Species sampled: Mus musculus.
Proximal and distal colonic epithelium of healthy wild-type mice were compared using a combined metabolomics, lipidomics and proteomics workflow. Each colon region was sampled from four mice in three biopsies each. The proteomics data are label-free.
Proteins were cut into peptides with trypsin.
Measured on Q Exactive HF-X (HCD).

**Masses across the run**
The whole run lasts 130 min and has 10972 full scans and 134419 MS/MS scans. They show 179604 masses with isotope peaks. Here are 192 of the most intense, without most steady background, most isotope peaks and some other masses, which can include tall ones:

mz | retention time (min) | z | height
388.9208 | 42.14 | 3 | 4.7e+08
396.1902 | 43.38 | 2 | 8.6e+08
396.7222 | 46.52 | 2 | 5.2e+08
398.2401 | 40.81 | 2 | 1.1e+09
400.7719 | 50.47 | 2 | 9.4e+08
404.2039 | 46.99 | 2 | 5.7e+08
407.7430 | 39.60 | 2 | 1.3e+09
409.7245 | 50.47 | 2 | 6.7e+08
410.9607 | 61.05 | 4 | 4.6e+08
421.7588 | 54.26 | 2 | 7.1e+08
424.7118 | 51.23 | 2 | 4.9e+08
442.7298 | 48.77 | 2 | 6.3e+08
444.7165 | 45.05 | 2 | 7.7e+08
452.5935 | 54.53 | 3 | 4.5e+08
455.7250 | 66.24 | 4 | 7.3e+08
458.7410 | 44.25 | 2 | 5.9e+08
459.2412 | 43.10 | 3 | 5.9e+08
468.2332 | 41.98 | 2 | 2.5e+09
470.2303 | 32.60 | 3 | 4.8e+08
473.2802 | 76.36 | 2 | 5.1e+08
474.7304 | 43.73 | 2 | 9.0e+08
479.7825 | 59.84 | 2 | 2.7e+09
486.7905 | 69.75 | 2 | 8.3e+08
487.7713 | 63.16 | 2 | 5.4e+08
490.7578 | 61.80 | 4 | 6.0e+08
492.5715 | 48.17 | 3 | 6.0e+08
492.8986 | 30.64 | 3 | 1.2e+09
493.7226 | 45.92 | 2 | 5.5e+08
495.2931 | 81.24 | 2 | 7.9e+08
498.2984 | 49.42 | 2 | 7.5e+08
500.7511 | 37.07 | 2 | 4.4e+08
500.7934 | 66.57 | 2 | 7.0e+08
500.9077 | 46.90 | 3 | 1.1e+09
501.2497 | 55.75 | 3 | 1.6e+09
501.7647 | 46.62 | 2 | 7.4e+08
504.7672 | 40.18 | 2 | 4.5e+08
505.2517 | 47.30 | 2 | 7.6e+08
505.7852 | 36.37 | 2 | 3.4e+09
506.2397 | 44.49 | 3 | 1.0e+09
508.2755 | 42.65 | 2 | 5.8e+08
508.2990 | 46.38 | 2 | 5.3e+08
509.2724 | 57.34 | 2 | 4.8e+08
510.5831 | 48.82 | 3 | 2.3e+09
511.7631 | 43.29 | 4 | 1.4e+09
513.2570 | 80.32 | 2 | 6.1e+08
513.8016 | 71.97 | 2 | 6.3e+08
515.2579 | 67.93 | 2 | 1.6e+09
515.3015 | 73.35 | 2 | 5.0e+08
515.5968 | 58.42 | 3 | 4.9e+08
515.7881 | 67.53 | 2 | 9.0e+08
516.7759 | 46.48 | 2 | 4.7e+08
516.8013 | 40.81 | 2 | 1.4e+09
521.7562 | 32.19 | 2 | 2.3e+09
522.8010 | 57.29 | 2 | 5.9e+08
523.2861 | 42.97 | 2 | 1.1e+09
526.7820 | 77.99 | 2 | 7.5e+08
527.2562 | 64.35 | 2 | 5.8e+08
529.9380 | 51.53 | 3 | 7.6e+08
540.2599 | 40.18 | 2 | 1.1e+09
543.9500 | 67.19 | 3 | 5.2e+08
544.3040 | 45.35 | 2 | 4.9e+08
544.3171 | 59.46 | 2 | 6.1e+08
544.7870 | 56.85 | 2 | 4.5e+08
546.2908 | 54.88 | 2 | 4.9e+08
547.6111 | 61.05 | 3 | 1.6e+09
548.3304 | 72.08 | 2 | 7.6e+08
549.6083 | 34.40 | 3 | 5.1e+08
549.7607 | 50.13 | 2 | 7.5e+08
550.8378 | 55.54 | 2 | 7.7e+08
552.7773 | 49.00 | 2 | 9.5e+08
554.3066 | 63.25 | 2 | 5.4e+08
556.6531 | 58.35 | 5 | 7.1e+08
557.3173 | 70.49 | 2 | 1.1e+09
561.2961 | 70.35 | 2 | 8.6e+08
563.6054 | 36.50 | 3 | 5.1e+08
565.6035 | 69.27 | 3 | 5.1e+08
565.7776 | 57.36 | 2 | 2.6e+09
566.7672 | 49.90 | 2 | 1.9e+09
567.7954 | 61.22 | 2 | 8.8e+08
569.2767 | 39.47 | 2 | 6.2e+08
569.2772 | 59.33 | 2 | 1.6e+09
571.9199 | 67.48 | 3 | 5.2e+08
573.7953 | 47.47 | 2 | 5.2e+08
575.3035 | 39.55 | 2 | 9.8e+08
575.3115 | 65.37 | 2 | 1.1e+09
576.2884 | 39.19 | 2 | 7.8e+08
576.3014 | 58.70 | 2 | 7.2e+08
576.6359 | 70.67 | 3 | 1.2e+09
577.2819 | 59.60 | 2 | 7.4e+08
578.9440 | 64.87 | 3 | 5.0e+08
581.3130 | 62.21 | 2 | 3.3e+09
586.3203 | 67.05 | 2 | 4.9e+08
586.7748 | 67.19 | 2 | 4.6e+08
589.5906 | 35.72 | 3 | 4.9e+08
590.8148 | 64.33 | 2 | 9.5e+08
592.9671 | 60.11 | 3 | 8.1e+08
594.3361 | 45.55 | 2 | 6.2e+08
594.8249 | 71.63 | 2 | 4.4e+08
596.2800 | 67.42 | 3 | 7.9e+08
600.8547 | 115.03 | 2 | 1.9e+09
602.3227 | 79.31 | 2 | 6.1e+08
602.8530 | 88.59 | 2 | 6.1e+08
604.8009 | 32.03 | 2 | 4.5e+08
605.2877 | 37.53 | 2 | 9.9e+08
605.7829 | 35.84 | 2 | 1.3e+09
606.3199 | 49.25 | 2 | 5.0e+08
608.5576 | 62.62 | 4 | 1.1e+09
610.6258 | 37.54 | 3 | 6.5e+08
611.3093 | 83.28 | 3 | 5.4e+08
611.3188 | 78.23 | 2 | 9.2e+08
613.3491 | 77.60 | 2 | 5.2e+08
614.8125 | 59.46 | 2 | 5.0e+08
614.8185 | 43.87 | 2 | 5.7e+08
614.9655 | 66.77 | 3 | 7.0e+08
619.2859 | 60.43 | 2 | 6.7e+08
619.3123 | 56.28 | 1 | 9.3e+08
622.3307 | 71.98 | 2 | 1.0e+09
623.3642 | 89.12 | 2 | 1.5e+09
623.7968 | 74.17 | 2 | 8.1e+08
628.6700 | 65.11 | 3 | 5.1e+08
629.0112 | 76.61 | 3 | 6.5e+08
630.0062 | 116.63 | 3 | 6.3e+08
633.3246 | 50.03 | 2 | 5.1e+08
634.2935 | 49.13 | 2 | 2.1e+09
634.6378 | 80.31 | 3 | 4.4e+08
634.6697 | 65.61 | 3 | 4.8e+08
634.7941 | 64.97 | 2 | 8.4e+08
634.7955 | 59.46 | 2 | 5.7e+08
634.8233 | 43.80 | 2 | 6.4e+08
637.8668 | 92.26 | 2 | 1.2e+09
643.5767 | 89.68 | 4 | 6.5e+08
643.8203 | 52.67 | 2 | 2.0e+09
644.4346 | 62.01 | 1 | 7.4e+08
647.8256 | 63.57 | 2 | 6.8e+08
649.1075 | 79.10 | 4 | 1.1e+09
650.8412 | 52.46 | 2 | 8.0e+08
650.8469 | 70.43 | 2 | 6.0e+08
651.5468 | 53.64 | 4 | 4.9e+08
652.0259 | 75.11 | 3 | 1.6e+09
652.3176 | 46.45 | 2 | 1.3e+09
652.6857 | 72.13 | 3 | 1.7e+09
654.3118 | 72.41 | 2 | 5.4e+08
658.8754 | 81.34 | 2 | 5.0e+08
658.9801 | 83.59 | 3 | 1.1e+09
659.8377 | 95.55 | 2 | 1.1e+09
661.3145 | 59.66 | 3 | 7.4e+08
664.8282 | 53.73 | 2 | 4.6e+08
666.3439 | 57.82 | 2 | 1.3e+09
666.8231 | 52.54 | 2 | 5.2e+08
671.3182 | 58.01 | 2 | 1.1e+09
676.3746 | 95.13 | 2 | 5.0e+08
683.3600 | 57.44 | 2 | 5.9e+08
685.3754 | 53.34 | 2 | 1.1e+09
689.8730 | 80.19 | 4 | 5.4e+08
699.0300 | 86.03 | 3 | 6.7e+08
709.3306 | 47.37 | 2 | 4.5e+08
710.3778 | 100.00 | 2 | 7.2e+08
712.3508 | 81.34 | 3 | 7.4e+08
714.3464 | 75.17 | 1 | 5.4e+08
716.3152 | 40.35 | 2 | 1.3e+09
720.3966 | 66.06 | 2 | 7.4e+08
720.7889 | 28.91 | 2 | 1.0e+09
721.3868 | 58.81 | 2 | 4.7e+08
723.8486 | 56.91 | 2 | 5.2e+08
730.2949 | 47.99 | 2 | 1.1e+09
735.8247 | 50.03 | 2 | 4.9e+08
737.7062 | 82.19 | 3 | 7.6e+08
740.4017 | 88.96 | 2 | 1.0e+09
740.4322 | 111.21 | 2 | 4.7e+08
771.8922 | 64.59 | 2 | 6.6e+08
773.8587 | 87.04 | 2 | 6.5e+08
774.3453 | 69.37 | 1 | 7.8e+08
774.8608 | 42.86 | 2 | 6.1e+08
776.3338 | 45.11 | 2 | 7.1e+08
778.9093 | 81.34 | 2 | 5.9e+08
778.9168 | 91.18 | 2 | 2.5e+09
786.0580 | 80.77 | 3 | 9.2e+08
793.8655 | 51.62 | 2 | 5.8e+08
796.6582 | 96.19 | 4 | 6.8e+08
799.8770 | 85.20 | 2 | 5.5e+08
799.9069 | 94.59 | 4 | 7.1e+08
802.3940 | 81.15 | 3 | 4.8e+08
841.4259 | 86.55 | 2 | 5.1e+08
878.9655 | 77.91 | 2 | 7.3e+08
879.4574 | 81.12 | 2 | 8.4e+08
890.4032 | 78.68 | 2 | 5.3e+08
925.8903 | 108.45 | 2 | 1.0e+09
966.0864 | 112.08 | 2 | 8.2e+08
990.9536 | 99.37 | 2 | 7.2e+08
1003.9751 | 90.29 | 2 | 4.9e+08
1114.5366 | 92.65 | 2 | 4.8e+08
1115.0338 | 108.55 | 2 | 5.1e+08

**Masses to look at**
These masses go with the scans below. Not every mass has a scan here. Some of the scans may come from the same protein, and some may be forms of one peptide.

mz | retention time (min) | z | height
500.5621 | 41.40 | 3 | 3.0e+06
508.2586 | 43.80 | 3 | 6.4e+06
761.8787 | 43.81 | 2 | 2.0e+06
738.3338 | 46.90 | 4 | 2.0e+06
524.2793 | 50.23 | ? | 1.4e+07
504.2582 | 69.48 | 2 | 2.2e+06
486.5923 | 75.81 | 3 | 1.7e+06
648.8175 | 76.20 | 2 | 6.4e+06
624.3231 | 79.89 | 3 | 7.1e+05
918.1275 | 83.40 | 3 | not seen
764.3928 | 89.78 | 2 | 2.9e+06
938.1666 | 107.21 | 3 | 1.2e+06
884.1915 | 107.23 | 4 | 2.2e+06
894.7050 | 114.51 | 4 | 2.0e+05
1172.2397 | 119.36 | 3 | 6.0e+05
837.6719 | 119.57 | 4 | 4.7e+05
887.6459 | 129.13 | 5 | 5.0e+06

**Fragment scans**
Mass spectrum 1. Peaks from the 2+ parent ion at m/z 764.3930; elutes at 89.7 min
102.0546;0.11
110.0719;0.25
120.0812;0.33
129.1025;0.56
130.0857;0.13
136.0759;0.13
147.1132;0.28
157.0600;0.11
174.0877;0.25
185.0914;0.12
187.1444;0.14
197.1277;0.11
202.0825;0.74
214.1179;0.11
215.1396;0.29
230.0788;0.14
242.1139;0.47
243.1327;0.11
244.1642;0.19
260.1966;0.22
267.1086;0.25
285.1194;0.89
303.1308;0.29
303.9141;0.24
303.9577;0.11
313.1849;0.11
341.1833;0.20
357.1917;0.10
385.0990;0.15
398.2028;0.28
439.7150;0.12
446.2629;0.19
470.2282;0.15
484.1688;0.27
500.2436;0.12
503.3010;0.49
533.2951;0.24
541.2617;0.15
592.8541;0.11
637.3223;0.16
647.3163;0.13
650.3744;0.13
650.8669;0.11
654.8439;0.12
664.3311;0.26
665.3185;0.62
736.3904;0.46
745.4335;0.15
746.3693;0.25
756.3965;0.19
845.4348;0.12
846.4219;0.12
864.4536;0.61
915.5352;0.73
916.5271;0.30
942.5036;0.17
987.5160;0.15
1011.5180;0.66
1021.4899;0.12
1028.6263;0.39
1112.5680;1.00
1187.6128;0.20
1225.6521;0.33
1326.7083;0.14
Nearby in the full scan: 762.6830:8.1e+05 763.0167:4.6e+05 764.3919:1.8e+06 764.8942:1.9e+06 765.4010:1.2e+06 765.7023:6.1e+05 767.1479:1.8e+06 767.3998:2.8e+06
Fragment annotation: 1112.5680 -> y10, 285.1194 -> b3-H2O, 202.0825 -> b2, 1011.5180 -> y9, 864.4536 -> b8, 129.1025 -> y1-H2O, 120.0812 -> immonium F, 1225.6521 -> y11, 215.1396 -> TL internal, 303.1308 -> b3, 147.1132 -> y1, 398.2028 -> b4-H2O, 664.3311 -> b6, 174.0877 -> a2, 746.3693 -> b7-NH3, 533.2951 -> y5, 260.1966 -> y2, 446.2629 -> y4, 187.1444 -> TL-CO internal, 1326.7083 -> y12, 130.0857 -> y1-NH3, 654.8439 -> y12-H2O²⁺, 197.1277 -> TL-H2O internal, 102.0546 -> immonium E, 243.1327 -> EL internal
Proposed peptide: NSTLTFVTMSGELK
Confidence: high, 99%
From: Phenazine biosynthesis-like domain-containing protein 2 (Pbld2, Q9CXN7) (or a close relative)

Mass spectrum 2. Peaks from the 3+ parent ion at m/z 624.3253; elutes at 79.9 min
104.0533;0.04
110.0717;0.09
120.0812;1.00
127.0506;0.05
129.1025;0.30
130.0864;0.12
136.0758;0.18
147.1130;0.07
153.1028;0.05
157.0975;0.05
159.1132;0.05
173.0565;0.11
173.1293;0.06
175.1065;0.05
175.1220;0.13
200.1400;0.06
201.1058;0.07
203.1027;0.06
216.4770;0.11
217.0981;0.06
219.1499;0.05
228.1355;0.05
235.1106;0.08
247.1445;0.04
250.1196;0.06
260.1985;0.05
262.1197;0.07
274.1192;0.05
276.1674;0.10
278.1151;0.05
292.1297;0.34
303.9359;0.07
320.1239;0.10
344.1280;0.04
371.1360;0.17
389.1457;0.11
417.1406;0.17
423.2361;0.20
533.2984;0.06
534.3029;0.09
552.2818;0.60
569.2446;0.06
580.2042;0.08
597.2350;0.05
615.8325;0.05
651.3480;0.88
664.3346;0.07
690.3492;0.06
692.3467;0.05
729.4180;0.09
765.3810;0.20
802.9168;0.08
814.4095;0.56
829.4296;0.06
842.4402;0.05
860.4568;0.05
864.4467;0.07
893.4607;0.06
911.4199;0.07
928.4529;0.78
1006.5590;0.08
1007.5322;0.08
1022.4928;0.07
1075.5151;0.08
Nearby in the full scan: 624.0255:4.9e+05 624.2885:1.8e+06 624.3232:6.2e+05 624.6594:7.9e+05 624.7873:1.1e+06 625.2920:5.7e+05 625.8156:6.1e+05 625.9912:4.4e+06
Relative to scan 1, this peptide measures about 343.18 Da heavier. Shared peaks include that scan's y1, y2 and y5. Shifted by that mass: that scan's b6 to 1007.5322 (b9 here).
Fragment annotation: 120.0812 -> immonium F, 129.1025 -> y1-H2O, 765.3810 -> y7, 130.0864 -> y1-NH3, 1007.5322 -> b9, 147.1130 -> y1, 664.3346 -> y6, 864.4467 -> y8, 533.2984 -> y5, 860.4568 -> b8, 260.1985 -> y2, 842.4402 -> b8-H2O, 104.0533 -> immonium M
Proposed peptide: KNTNSTLTFVTMSGELK
Confidence: fairly high, 90%
From: Phenazine biosynthesis-like domain-containing protein 2 (Pbld2, Q9CXN7)

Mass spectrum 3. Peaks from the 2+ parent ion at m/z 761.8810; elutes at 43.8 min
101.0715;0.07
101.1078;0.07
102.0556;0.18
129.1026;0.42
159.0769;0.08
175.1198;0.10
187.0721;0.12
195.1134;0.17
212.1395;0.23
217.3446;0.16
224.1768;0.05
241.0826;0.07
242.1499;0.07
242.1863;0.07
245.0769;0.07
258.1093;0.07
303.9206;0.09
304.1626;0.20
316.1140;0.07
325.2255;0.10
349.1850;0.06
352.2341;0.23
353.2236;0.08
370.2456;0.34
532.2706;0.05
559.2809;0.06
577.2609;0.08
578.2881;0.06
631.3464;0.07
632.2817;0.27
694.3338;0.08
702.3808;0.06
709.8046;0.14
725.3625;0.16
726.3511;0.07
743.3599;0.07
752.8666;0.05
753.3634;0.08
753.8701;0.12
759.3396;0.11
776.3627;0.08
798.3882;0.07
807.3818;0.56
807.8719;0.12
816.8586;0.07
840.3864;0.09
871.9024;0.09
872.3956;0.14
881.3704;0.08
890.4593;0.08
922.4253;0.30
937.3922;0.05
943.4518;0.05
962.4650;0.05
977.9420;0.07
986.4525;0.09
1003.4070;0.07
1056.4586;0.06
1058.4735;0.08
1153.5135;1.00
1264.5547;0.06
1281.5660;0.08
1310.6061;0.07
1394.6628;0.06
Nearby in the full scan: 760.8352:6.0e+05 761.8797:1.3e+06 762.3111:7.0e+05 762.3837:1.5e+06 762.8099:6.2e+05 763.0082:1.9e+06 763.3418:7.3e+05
Fragment annotation: 1153.5135 -> y10, 370.2456 -> b3, 632.2817 -> y11-H2O²⁺, 352.2341 -> b3-H2O, 725.3625 -> y6, 753.8701 -> precursor-NH3²⁺ 13C, 175.1198 -> y1, 840.3864 -> y7, 577.2609 -> y10²⁺, 753.3634 -> precursor-NH3²⁺, 1281.5660 -> y11, 353.2236 -> b3-NH3, 798.3882 -> b7, 101.1078 -> a1, 242.1863 -> b2, 101.0715 -> immonium Q, 1394.6628 -> y12, 349.1850 -> y3, 1264.5547 -> y11-NH3, 578.2881 -> y5, 1056.4586 -> y9, 937.3922 -> y8-H2O, 224.1768 -> b2-H2O, 752.8666 -> precursor-H2O²⁺
Proposed peptide: KLQPTDDFTQSSR
Confidence: high, 99%
From: Phenazine biosynthesis-like domain-containing protein 2 (Pbld2, Q9CXN7)

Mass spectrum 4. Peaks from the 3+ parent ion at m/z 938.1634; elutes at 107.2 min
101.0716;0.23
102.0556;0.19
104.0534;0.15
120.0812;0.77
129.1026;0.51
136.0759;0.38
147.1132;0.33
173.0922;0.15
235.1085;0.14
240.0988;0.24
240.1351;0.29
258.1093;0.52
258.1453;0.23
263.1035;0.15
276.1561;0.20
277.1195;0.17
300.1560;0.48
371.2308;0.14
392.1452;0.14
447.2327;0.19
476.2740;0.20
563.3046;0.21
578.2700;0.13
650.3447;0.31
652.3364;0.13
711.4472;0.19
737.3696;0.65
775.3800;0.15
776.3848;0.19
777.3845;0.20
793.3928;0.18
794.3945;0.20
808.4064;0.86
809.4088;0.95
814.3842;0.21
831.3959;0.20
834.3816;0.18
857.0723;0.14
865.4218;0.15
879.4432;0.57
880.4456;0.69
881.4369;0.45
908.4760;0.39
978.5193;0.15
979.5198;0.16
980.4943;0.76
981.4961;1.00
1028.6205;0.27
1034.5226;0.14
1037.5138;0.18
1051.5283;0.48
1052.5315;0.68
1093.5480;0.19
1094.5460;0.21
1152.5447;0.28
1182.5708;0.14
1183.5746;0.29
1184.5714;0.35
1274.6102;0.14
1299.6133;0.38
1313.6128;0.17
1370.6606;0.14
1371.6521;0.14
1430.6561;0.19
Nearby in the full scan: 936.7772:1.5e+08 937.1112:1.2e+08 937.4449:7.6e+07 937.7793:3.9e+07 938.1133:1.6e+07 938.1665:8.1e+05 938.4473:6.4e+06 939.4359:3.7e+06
Fragment annotation: 120.0812 -> immonium F, 129.1026 -> y1-H2O, 1051.5283 -> b20²⁺, 147.1132 -> y1, 1028.6205 -> y10, 711.4472 -> y7, 104.0534 -> immonium M, 1371.6521 -> b13, 1274.6102 -> b12
Proposed peptide: DSLMVLSDKNGNPLNSVFVAPAVTPVK
Confidence: low, 55%
Next best: KIPYVDSQGYFIKPDKPNGIKM(ox)EK via the M+1 peak, very low, 5%
From: Cyclic GMP-AMP phosphodiesterase SMPDL3A (Smpdl3a, P70158), if the peptide is right
Looks chimeric with: EKLC(cam)YVALDFENEM(ox)ATAASSSSLEK (3+), giving 258.1453 -> b2, 276.1561 -> y2, 371.2308 -> b3, 476.2740 -> y4, 563.3046 -> y5, 737.3696 -> y7, 793.3928 -> b6, 808.4064 -> y8, 879.4432 -> y9, 980.4943 -> y10

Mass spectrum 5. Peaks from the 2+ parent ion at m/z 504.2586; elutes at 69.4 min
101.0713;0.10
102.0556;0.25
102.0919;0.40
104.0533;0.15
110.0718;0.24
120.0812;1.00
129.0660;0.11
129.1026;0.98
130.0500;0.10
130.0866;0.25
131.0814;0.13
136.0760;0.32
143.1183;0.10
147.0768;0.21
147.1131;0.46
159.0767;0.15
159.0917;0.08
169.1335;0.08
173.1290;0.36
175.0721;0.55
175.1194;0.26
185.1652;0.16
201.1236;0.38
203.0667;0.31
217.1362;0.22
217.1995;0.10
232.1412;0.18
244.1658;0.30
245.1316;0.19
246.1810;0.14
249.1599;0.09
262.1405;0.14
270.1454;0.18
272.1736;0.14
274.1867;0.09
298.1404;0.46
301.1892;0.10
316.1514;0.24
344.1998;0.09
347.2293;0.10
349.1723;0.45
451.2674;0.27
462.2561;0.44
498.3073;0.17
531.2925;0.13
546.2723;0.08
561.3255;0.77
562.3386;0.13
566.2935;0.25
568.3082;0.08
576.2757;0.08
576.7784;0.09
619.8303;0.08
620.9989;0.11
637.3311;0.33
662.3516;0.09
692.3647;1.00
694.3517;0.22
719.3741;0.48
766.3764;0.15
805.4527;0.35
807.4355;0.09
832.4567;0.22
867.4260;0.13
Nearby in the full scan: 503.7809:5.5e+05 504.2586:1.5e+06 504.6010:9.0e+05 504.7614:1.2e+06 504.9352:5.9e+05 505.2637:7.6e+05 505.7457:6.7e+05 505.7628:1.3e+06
Fragment annotation: 692.3647 -> y6, 129.1026 -> y1-H2O, 561.3255 -> y5, 175.0721 -> a2, 147.1131 -> y1, 298.1404 -> b3-H2O, 349.1723 -> y3, 462.2561 -> y4, 805.4527 -> y7, 203.0667 -> b2, 130.0866 -> y1-NH3, 316.1514 -> b3, 104.0533 -> immonium M, 262.1405 -> y2, 344.1998 -> LMV internal
Proposed peptide: DSLMVLSDK
Confidence: high, 99%
From: Cyclic GMP-AMP phosphodiesterase SMPDL3A (Smpdl3a, P70158)

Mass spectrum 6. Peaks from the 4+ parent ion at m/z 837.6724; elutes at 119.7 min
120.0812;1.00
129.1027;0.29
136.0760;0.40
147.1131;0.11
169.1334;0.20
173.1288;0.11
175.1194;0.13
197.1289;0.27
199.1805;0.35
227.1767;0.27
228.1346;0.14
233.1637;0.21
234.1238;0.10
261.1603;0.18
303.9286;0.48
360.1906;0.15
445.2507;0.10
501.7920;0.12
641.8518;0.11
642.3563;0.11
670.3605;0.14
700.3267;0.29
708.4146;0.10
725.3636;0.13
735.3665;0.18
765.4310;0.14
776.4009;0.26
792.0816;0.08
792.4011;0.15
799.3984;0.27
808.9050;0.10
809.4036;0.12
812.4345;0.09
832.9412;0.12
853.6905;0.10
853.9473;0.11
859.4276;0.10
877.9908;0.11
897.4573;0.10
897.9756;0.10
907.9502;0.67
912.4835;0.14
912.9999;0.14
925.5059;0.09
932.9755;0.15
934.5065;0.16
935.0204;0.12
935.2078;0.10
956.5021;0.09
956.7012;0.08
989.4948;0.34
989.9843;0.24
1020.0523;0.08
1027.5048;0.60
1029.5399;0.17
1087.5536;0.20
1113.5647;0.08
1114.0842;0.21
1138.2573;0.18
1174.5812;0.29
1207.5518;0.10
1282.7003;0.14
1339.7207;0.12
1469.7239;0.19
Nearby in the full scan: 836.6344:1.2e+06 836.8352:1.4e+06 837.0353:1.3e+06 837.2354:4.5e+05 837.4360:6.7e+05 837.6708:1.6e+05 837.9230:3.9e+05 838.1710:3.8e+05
Fragment annotation: 120.0812 -> immonium F, 907.9502 -> y15²⁺, 1027.5048 -> b9, 136.0760 -> immonium Y, 199.1805 -> LI-CO internal, 989.4948 -> y16²⁺, 1174.5812 -> b10, 700.3267 -> b6, 129.1027 -> y1-H2O, 799.3984 -> b7, 197.1289 -> PV internal, 227.1767 -> LI internal, 169.1334 -> PV-CO internal, 1087.5536 -> y18²⁺, 1469.7239 -> y12, 735.3665 -> y12²⁺, 360.1906 -> PVY internal, 912.4835 -> b8, 725.3636 -> y18³⁺, 809.4036 -> y13²⁺ 13C, 147.1131 -> y1, 859.4276 -> y14²⁺, 808.9050 -> y13²⁺
Proposed peptide: REEDGIVLDFPVYPTFPQDFHEVEDLIK
Confidence: fairly high, 90%
From: Phenazine biosynthesis-like domain-containing protein 2 (Pbld2, Q9CXN7)

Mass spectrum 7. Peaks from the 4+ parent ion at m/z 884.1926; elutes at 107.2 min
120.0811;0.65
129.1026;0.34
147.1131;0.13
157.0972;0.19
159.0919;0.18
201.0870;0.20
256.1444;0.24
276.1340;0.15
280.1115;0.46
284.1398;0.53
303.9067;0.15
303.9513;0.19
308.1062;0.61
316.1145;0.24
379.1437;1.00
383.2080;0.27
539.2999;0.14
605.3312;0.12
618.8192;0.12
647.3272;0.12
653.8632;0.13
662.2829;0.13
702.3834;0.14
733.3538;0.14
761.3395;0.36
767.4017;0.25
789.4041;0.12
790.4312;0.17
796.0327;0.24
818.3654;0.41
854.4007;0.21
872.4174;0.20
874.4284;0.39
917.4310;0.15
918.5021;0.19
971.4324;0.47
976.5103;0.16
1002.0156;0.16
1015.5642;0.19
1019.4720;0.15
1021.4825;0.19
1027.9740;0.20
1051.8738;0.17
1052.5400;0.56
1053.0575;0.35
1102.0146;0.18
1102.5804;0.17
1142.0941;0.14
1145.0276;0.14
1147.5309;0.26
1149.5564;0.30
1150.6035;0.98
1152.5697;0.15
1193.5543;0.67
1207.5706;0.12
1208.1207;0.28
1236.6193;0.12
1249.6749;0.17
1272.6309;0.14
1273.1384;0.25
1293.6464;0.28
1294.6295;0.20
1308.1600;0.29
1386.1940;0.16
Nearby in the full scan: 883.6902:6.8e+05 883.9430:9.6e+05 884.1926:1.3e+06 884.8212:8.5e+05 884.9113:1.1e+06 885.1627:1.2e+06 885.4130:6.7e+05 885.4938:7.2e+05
Fragment annotation: 379.1437 -> b3, 1150.6035 -> y21²⁺, 120.0811 -> immonium F, 308.1062 -> b2, 1052.5400 -> y19²⁺, 284.1398 -> PW internal, 280.1115 -> a2, 818.3654 -> b7, 761.3395 -> b6, 129.1026 -> y1-H2O, 1308.1600 -> y24²⁺, 1208.1207 -> y22²⁺, 1293.6464 -> y11, 383.2080 -> PWV internal, 1273.1384 -> y23²⁺ 13C, 767.4017 -> y21³⁺, 316.1145 -> AED internal, 256.1444 -> PW-CO internal, 201.0870 -> AE internal, 157.0972 -> VG internal, 159.0919 -> immonium W, 1051.8738 -> y29³⁺, 790.4312 -> y7, 1002.0156 -> y18²⁺, 976.5103 -> y8, 1386.1940 -> y26²⁺, 917.4310 -> b8, 539.2999 -> PWVGV internal, 1272.6309 -> y23²⁺, 733.3538 -> a6, 1142.0941 -> y21-NH3²⁺, 147.1131 -> y1, 662.2829 -> b5, 618.8192 -> y10²⁺, 1236.6193 -> y10, 647.3272 -> y11²⁺
Proposed peptide: C(cam)FAPWVGVAEDPVTGSTHTLLGPYWSEELGKK via the M+2 peak
Confidence: high, 99%
From: Phenazine biosynthesis-like domain-containing protein 2 (Pbld2, Q9CXN7)

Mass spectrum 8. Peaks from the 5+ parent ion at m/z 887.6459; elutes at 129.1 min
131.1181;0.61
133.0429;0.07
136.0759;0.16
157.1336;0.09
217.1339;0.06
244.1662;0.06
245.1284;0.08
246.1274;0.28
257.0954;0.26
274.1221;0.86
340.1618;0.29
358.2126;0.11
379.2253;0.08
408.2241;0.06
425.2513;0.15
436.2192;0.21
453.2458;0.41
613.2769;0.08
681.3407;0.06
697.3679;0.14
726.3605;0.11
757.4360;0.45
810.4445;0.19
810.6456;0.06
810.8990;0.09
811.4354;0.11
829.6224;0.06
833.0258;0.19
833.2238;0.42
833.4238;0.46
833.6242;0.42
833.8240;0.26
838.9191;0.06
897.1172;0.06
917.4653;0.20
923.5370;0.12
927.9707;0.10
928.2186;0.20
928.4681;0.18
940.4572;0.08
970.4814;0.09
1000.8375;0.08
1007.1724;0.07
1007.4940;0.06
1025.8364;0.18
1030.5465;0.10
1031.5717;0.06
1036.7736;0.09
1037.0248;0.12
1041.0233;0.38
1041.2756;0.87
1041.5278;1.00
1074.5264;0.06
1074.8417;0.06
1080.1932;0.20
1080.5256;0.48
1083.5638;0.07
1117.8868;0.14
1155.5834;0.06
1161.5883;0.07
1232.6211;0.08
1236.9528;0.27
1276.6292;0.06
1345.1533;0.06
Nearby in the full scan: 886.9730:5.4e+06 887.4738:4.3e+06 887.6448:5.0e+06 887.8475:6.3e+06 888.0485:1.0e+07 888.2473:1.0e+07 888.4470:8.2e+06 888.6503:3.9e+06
Fragment annotation: 274.1221 -> b2, 1080.5256 -> y27³⁺ 13C, 833.4238 -> y36⁵⁺ 13C2, 757.4360 -> y6, 833.6242 -> y36⁵⁺ 13C3, 833.2238 -> y36⁵⁺ 13C, 453.2458 -> PGGQL internal, 1041.0233 -> b19-H2O²⁺, 340.1618 -> PGGQ internal, 246.1274 -> a2, 1236.9528 -> y31³⁺, 917.4653 -> y7, 1080.1932 -> y27³⁺, 833.0258 -> y36⁵⁺, 1025.8364 -> y26³⁺, 136.0759 -> immonium Y, 1117.8868 -> y28³⁺, 358.2126 -> LPF internal, 726.3605 -> b7, 1030.5465 -> y8, 970.4814 -> b9, 613.2769 -> b6, 379.2253 -> y6²⁺, 940.4572 -> y15²⁺, 1232.6211 -> y10, 1161.5883 -> y9, 1083.5638 -> b10, 133.0429 -> immonium C(cam), 681.3407 -> y11²⁺, 1155.5834 -> y29³⁺, 897.1172 -> y22³⁺, 1276.6292 -> y21²⁺, 244.1662 -> y2, 1345.1533 -> y22²⁺
Proposed peptide: LC(cam)PGGQLPFLLYGTEVHTDTNKIEEFLEAMLC(cam)PPRYPK
Confidence: fairly high, 90%
From: Chloride intracellular channel protein 1 (Clic1, Q9Z1Q5)

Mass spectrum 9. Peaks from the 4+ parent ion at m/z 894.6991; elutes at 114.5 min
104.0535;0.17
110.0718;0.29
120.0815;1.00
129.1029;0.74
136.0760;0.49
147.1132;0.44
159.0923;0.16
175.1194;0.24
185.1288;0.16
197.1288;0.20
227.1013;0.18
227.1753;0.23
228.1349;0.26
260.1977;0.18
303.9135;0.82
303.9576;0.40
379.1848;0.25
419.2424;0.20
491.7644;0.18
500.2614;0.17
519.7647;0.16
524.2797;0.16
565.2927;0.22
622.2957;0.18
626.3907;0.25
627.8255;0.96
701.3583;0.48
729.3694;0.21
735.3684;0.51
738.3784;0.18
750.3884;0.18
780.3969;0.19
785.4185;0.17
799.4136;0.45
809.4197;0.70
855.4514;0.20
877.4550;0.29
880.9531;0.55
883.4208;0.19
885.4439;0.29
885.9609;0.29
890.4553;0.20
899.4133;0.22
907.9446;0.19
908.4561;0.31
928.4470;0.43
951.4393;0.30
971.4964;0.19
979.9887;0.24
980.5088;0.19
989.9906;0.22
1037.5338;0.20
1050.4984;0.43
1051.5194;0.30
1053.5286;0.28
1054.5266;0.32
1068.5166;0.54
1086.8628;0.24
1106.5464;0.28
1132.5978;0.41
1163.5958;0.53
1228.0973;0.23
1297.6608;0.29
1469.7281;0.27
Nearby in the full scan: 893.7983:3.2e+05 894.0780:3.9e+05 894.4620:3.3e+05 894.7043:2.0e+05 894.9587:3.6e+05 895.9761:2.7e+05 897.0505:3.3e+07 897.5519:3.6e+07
Fragment annotation: 120.0815 -> immonium F, 627.8255 -> b11²⁺, 129.1029 -> y1-H2O, 880.9531 -> b15²⁺, 735.3684 -> y12²⁺, 136.0760 -> immonium Y, 701.3583 -> b12²⁺, 799.4136 -> b14²⁺, 147.1132 -> y1, 110.0718 -> immonium H, 1053.5286 -> b18²⁺, 1469.7281 -> y12, 379.1848 -> b6²⁺, 979.9887 -> b17²⁺, 565.2927 -> y9²⁺, 971.4964 -> b17-NH3²⁺, 907.9446 -> y15²⁺, 260.1977 -> y2, 491.7644 -> y8²⁺, 500.2614 -> b13³⁺
Proposed peptide: ARREEDGIVLDFPVYPTFPQDFHEVEDLIK via the M+1 peak
Confidence: fairly high, 85%
From: Phenazine biosynthesis-like domain-containing protein 2 (Pbld2, Q9CXN7)

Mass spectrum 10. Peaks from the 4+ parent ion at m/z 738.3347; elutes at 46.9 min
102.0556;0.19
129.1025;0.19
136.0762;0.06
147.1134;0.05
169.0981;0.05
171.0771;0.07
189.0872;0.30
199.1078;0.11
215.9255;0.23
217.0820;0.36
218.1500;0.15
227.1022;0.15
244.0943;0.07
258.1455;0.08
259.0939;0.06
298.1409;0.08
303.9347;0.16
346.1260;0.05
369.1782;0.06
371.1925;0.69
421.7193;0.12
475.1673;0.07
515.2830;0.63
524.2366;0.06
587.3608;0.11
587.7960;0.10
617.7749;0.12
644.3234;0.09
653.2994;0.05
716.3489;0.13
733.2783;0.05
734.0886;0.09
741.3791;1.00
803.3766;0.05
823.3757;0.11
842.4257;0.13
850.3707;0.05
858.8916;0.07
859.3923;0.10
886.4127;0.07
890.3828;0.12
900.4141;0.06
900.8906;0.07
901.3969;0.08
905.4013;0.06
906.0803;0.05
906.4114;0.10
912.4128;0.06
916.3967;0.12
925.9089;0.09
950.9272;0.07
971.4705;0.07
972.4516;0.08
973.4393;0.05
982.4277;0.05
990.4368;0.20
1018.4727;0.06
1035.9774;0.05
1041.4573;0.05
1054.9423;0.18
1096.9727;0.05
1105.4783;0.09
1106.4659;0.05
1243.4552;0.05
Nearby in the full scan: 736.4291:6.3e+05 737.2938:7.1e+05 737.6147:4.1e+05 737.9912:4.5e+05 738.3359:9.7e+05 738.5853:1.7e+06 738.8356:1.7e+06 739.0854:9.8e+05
Fragment annotation: 741.3791 -> y7, 371.1925 -> y7²⁺, 515.2830 -> y5, 217.0820 -> b2, 189.0872 -> a2, 990.4368 -> b18²⁺, 102.0556 -> immonium E, 129.1025 -> y1-H2O, 1054.9423 -> b19²⁺, 227.1022 -> PE internal, 218.1500 -> y2, 716.3489 -> b6, 842.4257 -> y8, 890.3828 -> b16²⁺, 916.3967 -> y17²⁺, 421.7193 -> y8²⁺, 617.7749 -> b11²⁺, 199.1078 -> TP internal, 823.3757 -> y15²⁺, 859.3923 -> y16²⁺ 13C, 1105.4783 -> b20²⁺, 925.9089 -> b17²⁺, 734.0886 -> precursor-NH3⁴⁺, 644.3234 -> y6, 298.1409 -> EPA internal, 258.1455 -> y5²⁺, 475.1673 -> b4, 858.8916 -> y16²⁺, 886.4127 -> b8-H2O, 244.0943 -> QD internal, 971.4705 -> y9, 524.2366 -> PEPAE internal, 369.1782 -> PAEA internal, 259.0939 -> EE internal, 653.2994 -> b12²⁺, 1096.9727 -> b20-NH3²⁺, 147.1134 -> y1, 169.0981 -> PA internal, 346.1260 -> b3, 973.4393 -> b9-H2O, 803.3766 -> b7, 850.3707 -> y16-NH3²⁺
Proposed peptide: SEEEKLSTSQDAAC(cam)KDAEETPEPAEAK
Confidence: high, 99%
From: Serine/threonine-protein phosphatase 6 regulatory subunit 3 (Ppp6r3, Q922D4)

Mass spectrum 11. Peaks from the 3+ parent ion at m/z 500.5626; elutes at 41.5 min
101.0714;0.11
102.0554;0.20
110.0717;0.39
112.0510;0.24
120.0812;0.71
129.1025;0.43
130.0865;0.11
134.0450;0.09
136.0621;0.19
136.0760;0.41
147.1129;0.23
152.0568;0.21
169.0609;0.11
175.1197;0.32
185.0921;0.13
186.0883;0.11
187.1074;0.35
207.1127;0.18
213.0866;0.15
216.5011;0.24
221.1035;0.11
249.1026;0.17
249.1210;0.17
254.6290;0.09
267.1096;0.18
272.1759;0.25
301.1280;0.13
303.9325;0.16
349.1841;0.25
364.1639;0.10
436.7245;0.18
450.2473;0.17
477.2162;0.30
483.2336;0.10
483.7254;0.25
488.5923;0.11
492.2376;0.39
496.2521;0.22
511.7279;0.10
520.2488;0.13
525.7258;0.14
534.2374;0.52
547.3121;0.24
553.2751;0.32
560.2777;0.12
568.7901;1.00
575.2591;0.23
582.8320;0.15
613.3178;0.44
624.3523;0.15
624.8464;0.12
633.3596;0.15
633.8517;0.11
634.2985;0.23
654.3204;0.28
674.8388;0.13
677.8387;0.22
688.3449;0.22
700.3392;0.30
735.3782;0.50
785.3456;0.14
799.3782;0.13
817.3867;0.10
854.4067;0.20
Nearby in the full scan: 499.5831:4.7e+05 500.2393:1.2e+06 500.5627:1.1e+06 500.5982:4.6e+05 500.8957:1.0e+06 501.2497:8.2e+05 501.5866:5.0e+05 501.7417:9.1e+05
Fragment annotation: 120.0812 -> immonium F, 136.0760 -> immonium Y, 110.0717 -> immonium H, 553.2751 -> y5, 175.1197 -> y1, 654.3204 -> y6, 349.1841 -> y3, 496.2521 -> y4, 101.0714 -> immonium Q, 169.0609 -> b2-NH3, 186.0883 -> b2
Proposed peptide: GQYHTMQTGFSSR
Confidence: high, 99%
From: Plakophilin-3 (Pkp3, Q9QY23)

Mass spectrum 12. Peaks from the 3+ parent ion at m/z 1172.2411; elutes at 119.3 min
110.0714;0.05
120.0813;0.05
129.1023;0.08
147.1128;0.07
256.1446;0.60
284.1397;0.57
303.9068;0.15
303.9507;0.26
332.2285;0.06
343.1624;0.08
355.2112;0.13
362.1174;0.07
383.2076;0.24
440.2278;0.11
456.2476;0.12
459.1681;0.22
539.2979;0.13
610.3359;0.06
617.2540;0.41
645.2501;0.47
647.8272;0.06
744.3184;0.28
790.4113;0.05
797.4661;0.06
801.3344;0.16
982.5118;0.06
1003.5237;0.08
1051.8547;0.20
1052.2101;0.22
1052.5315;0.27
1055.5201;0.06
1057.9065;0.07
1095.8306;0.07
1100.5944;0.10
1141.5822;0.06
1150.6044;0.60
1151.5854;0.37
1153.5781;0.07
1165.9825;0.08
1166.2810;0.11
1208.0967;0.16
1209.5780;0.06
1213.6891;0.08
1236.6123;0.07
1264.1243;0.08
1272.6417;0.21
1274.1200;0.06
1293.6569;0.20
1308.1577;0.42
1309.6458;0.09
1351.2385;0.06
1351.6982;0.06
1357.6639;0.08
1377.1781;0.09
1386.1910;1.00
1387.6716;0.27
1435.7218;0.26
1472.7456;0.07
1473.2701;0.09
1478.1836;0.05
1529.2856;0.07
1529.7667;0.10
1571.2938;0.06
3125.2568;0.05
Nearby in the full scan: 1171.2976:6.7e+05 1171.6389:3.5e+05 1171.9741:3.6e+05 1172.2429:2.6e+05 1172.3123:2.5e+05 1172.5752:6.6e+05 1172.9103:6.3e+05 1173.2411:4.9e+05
Fragment annotation: 1386.1910 -> y26²⁺, 256.1446 -> PW-CO internal, 1150.6044 -> y21²⁺, 284.1397 -> PW internal, 645.2501 -> b5, 1308.1577 -> y24²⁺, 617.2540 -> a5, 744.3184 -> b6, 1052.5315 -> y19²⁺, 1435.7218 -> y27²⁺, 383.2076 -> PWV internal, 459.1681 -> b4, 1272.6417 -> y23²⁺, 1293.6569 -> y11, 801.3344 -> b7, 1208.0967 -> y22²⁺, 539.2979 -> PWVGV internal, 440.2278 -> PWVG internal, 1377.1781 -> y26-H2O²⁺, 1357.6639 -> y25²⁺, 129.1023 -> y1-H2O, 1264.1243 -> y23-NH3²⁺, 1236.6123 -> y10, 362.1174 -> b3, 147.1128 -> y1, 610.3359 -> PWVGVA internal, 332.2285 -> y3, 1141.5822 -> y21-H2O²⁺, 120.0813 -> immonium F, 110.0714 -> immonium H
Proposed peptide: C(pyrocam)FAPWVGVAEDPVTGSTHTLLGPYWSEELGKK
Confidence: low, 40%
From: Phenazine biosynthesis-like domain-containing protein 2 (Pbld2, Q9CXN7), if the peptide is right

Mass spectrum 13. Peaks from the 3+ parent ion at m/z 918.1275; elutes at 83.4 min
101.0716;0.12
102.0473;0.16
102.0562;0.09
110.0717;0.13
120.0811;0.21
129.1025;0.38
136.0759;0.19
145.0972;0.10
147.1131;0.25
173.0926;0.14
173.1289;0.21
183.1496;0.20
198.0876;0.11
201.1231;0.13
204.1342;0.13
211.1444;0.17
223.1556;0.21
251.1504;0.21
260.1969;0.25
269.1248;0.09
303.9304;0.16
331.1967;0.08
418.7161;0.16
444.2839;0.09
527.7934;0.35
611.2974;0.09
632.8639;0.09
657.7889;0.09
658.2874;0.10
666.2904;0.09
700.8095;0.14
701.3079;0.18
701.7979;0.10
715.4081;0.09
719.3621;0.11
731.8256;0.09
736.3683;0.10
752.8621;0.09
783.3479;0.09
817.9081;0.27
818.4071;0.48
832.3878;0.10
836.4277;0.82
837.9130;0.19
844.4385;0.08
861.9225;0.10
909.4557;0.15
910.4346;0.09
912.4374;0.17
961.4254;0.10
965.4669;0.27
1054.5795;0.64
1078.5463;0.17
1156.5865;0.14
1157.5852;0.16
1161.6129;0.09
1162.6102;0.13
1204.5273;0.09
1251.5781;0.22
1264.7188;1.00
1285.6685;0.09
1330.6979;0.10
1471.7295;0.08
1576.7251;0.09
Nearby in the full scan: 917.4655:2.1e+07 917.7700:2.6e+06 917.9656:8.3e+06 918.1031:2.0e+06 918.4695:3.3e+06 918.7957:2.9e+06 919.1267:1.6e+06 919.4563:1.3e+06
Fragment annotation: 836.4277 -> y8, 818.4071 -> y8-H2O, 965.4669 -> y9, 136.0759 -> immonium Y, 1078.5463 -> y10, 418.7161 -> y8²⁺, 101.0716 -> immonium Q, 752.8621 -> y14-NH3²⁺, 102.0562 -> immonium E
Proposed peptide: LGPGGLDDRYSVVSEQLEPAAASTYR via the M+1 peak
Confidence: low, 45%
From: Plakophilin-3 (Pkp3, Q9QY23), if the peptide is right

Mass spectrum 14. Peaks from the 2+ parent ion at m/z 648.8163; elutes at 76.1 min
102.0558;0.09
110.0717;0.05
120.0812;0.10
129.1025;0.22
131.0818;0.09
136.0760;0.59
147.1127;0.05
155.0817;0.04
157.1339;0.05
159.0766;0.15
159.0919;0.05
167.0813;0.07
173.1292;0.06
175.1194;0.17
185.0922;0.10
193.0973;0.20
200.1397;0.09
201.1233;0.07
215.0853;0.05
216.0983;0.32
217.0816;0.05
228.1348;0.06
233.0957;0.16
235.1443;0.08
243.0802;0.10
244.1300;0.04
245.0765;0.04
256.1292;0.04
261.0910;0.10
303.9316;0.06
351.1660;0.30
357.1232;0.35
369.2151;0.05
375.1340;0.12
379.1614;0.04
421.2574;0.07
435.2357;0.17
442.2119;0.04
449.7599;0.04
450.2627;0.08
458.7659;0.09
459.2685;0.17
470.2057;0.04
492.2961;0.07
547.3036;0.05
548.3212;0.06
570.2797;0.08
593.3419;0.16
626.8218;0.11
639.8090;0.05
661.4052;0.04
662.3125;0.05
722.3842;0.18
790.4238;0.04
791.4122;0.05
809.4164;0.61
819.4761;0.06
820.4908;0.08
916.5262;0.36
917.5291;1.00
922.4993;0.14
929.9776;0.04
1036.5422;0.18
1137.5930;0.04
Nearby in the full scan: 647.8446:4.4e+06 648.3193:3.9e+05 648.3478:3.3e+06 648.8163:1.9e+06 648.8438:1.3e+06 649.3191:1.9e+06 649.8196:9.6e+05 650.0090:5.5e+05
Fragment annotation: 809.4164 -> y7, 357.1232 -> b3-H2O, 1036.5422 -> y9, 722.3842 -> y6, 175.1194 -> y1, 233.0957 -> a2, 593.3419 -> y5, 922.4993 -> y8, 375.1340 -> b3, 120.0812 -> immonium F, 261.0910 -> b2, 243.0802 -> b2-H2O, 102.0558 -> a1, 421.2574 -> y3, 492.2961 -> y4, 639.8090 -> precursor-H2O²⁺, 791.4122 -> y7-H2O, 470.2057 -> b4-H2O
Proposed peptide: EMNLSETAFVR
Confidence: high, 99%
From: Phenazine biosynthesis-like domain-containing protein 2 (Pbld2, Q9CXN7)
Looks chimeric with: SAGYPGTLIPYR (2+), giving 159.0766 -> b2, 216.0983 -> b3, 379.1614 -> b4, 435.2357 -> y3, 548.3212 -> y4, 661.4052 -> y5, 819.4761 -> y7, 916.5262 -> y8

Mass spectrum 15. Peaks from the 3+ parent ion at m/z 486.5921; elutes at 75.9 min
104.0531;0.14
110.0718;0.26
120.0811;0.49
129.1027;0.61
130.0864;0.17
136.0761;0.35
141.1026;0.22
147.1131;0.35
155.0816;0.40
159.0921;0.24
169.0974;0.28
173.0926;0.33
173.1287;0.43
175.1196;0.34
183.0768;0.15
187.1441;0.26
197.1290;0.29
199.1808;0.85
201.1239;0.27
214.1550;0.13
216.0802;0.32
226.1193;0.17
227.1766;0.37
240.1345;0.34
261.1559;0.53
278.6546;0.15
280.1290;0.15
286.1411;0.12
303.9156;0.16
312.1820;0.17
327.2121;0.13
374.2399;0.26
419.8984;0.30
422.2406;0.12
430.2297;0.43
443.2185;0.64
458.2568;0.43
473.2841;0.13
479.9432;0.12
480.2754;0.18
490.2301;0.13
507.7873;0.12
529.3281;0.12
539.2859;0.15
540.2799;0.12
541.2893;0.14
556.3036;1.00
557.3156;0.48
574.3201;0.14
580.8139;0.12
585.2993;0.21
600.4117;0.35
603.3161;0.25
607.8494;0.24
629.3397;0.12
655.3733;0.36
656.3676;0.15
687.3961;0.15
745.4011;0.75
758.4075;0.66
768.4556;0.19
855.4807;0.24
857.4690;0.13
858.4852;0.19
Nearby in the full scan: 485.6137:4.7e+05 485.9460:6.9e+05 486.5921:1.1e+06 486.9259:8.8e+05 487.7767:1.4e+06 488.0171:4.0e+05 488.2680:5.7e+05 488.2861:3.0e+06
Fragment annotation: 556.3036 -> y4, 443.2185 -> y3, 655.3733 -> y5, 136.0761 -> immonium Y, 240.1345 -> APA internal, 175.1196 -> y1, 173.0926 -> a2, 419.8984 -> y11³⁺, 110.0718 -> immonium H, 603.3161 -> PAAYSL internal, 855.4807 -> y7, 768.4556 -> y6, 312.1820 -> y2, 280.1290 -> b3-H2O, 278.6546 -> y4²⁺, 539.2859 -> y4-NH3, 183.0768 -> b2-H2O, 104.0531 -> immonium M, 490.2301 -> PAAYS internal, 580.8139 -> y10²⁺, 629.3397 -> y11²⁺
Proposed peptide: EAPAAYSLVIMHR
Confidence: high, 99%
From: Amidophosphoribosyltransferase (Ppat, Q8CIH9)

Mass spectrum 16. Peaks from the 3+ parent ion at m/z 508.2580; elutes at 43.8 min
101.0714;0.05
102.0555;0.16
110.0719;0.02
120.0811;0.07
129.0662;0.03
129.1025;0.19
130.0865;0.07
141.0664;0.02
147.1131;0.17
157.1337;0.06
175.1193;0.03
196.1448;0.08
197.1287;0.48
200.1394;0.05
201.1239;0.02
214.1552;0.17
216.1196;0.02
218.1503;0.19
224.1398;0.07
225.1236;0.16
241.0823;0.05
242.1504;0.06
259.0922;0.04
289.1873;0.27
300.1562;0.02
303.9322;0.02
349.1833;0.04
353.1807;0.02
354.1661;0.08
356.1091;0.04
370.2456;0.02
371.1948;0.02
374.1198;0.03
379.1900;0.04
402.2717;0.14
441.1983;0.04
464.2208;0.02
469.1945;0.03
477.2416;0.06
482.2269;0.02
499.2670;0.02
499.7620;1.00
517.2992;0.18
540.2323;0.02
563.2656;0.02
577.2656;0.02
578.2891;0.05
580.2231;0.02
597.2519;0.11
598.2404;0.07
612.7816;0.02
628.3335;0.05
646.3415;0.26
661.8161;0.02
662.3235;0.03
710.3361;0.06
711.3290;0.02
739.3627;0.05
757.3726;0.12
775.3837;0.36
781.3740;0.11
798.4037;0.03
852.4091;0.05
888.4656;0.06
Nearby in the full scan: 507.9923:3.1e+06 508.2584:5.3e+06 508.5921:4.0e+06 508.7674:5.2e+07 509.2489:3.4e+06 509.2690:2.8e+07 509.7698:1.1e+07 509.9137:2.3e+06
Same neutral mass as scan 3, at another charge and at about the same time. Shared peaks include that scan's b3, b7, y1, y3, y5 and y10²⁺.
Fragment annotation: 781.3740 -> b7-NH3, 120.0811 -> immonium F, 477.2416 -> y4, 101.0714 -> immonium Q, 578.2891 -> y5, 349.1833 -> y3, 798.4037 -> b7, 175.1193 -> y1, 370.2456 -> b3, 577.2656 -> y10²⁺
Proposed peptide: KLQPTDDFTQSSR
Confidence: fairly high, 90%
From: Phenazine biosynthesis-like domain-containing protein 2 (Pbld2, Q9CXN7)
Looks chimeric with: QLEEDIAAK (2+), giving 147.1131 -> y1, 218.1503 -> y2, 242.1504 -> b2, 289.1873 -> y3, 371.1948 -> b3, 402.2717 -> y4, 517.2992 -> y5, 646.3415 -> y6, 775.3837 -> y7, 888.4656 -> y8

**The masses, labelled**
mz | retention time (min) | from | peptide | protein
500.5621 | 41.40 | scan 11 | GQYHTMQTGFSSR | Pkp3
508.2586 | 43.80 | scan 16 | KLQPTDDFTQSSR | Pbld2
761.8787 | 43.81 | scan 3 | KLQPTDDFTQSSR | Pbld2
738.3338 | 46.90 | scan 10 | SEEEKLSTSQDAAC(cam)KDAEETPEPAEAK | Ppp6r3
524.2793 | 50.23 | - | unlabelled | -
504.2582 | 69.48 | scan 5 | DSLMVLSDK | Smpdl3a
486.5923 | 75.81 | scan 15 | EAPAAYSLVIMHR | Ppat
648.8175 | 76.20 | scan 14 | EMNLSETAFVR | Pbld2
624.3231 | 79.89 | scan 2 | KNTNSTLTFVTMSGELK | Pbld2
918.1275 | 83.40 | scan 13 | LGPGGLDDRYSVVSEQLEPAAASTYR via the M+1 peak (only a guess) | Pkp3, if the peptide is right
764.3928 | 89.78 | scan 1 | NSTLTFVTMSGELK | Pbld2 (or a close relative)
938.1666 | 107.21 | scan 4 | DSLMVLSDKNGNPLNSVFVAPAVTPVK (uncertain) | Smpdl3a, if the peptide is right
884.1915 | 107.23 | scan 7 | C(cam)FAPWVGVAEDPVTGSTHTLLGPYWSEELGKK via the M+2 peak | Pbld2
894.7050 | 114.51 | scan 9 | ARREEDGIVLDFPVYPTFPQDFHEVEDLIK via the M+1 peak | Pbld2
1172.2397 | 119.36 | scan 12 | C(pyrocam)FAPWVGVAEDPVTGSTHTLLGPYWSEELGKK (only a guess) | Pbld2, if the peptide is right
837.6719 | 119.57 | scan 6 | REEDGIVLDFPVYPTFPQDFHEVEDLIK | Pbld2
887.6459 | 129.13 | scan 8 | LC(cam)PGGQLPFLLYGTEVHTDTNKIEEFLEAMLC(cam)PPRYPK | Clic1

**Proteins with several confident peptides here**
- Scans 1, 2, 3, 6, 7, 9, 14 and 16: 7 peptides of Phenazine biosynthesis-like domain-containing protein 2 (Pbld2, Q9CXN7). These scans cover residues 41-64, 95-141 and 217-248 of its 288 residues. 1 of the peptides could also come from a close relative. Scan 12 may belong here too.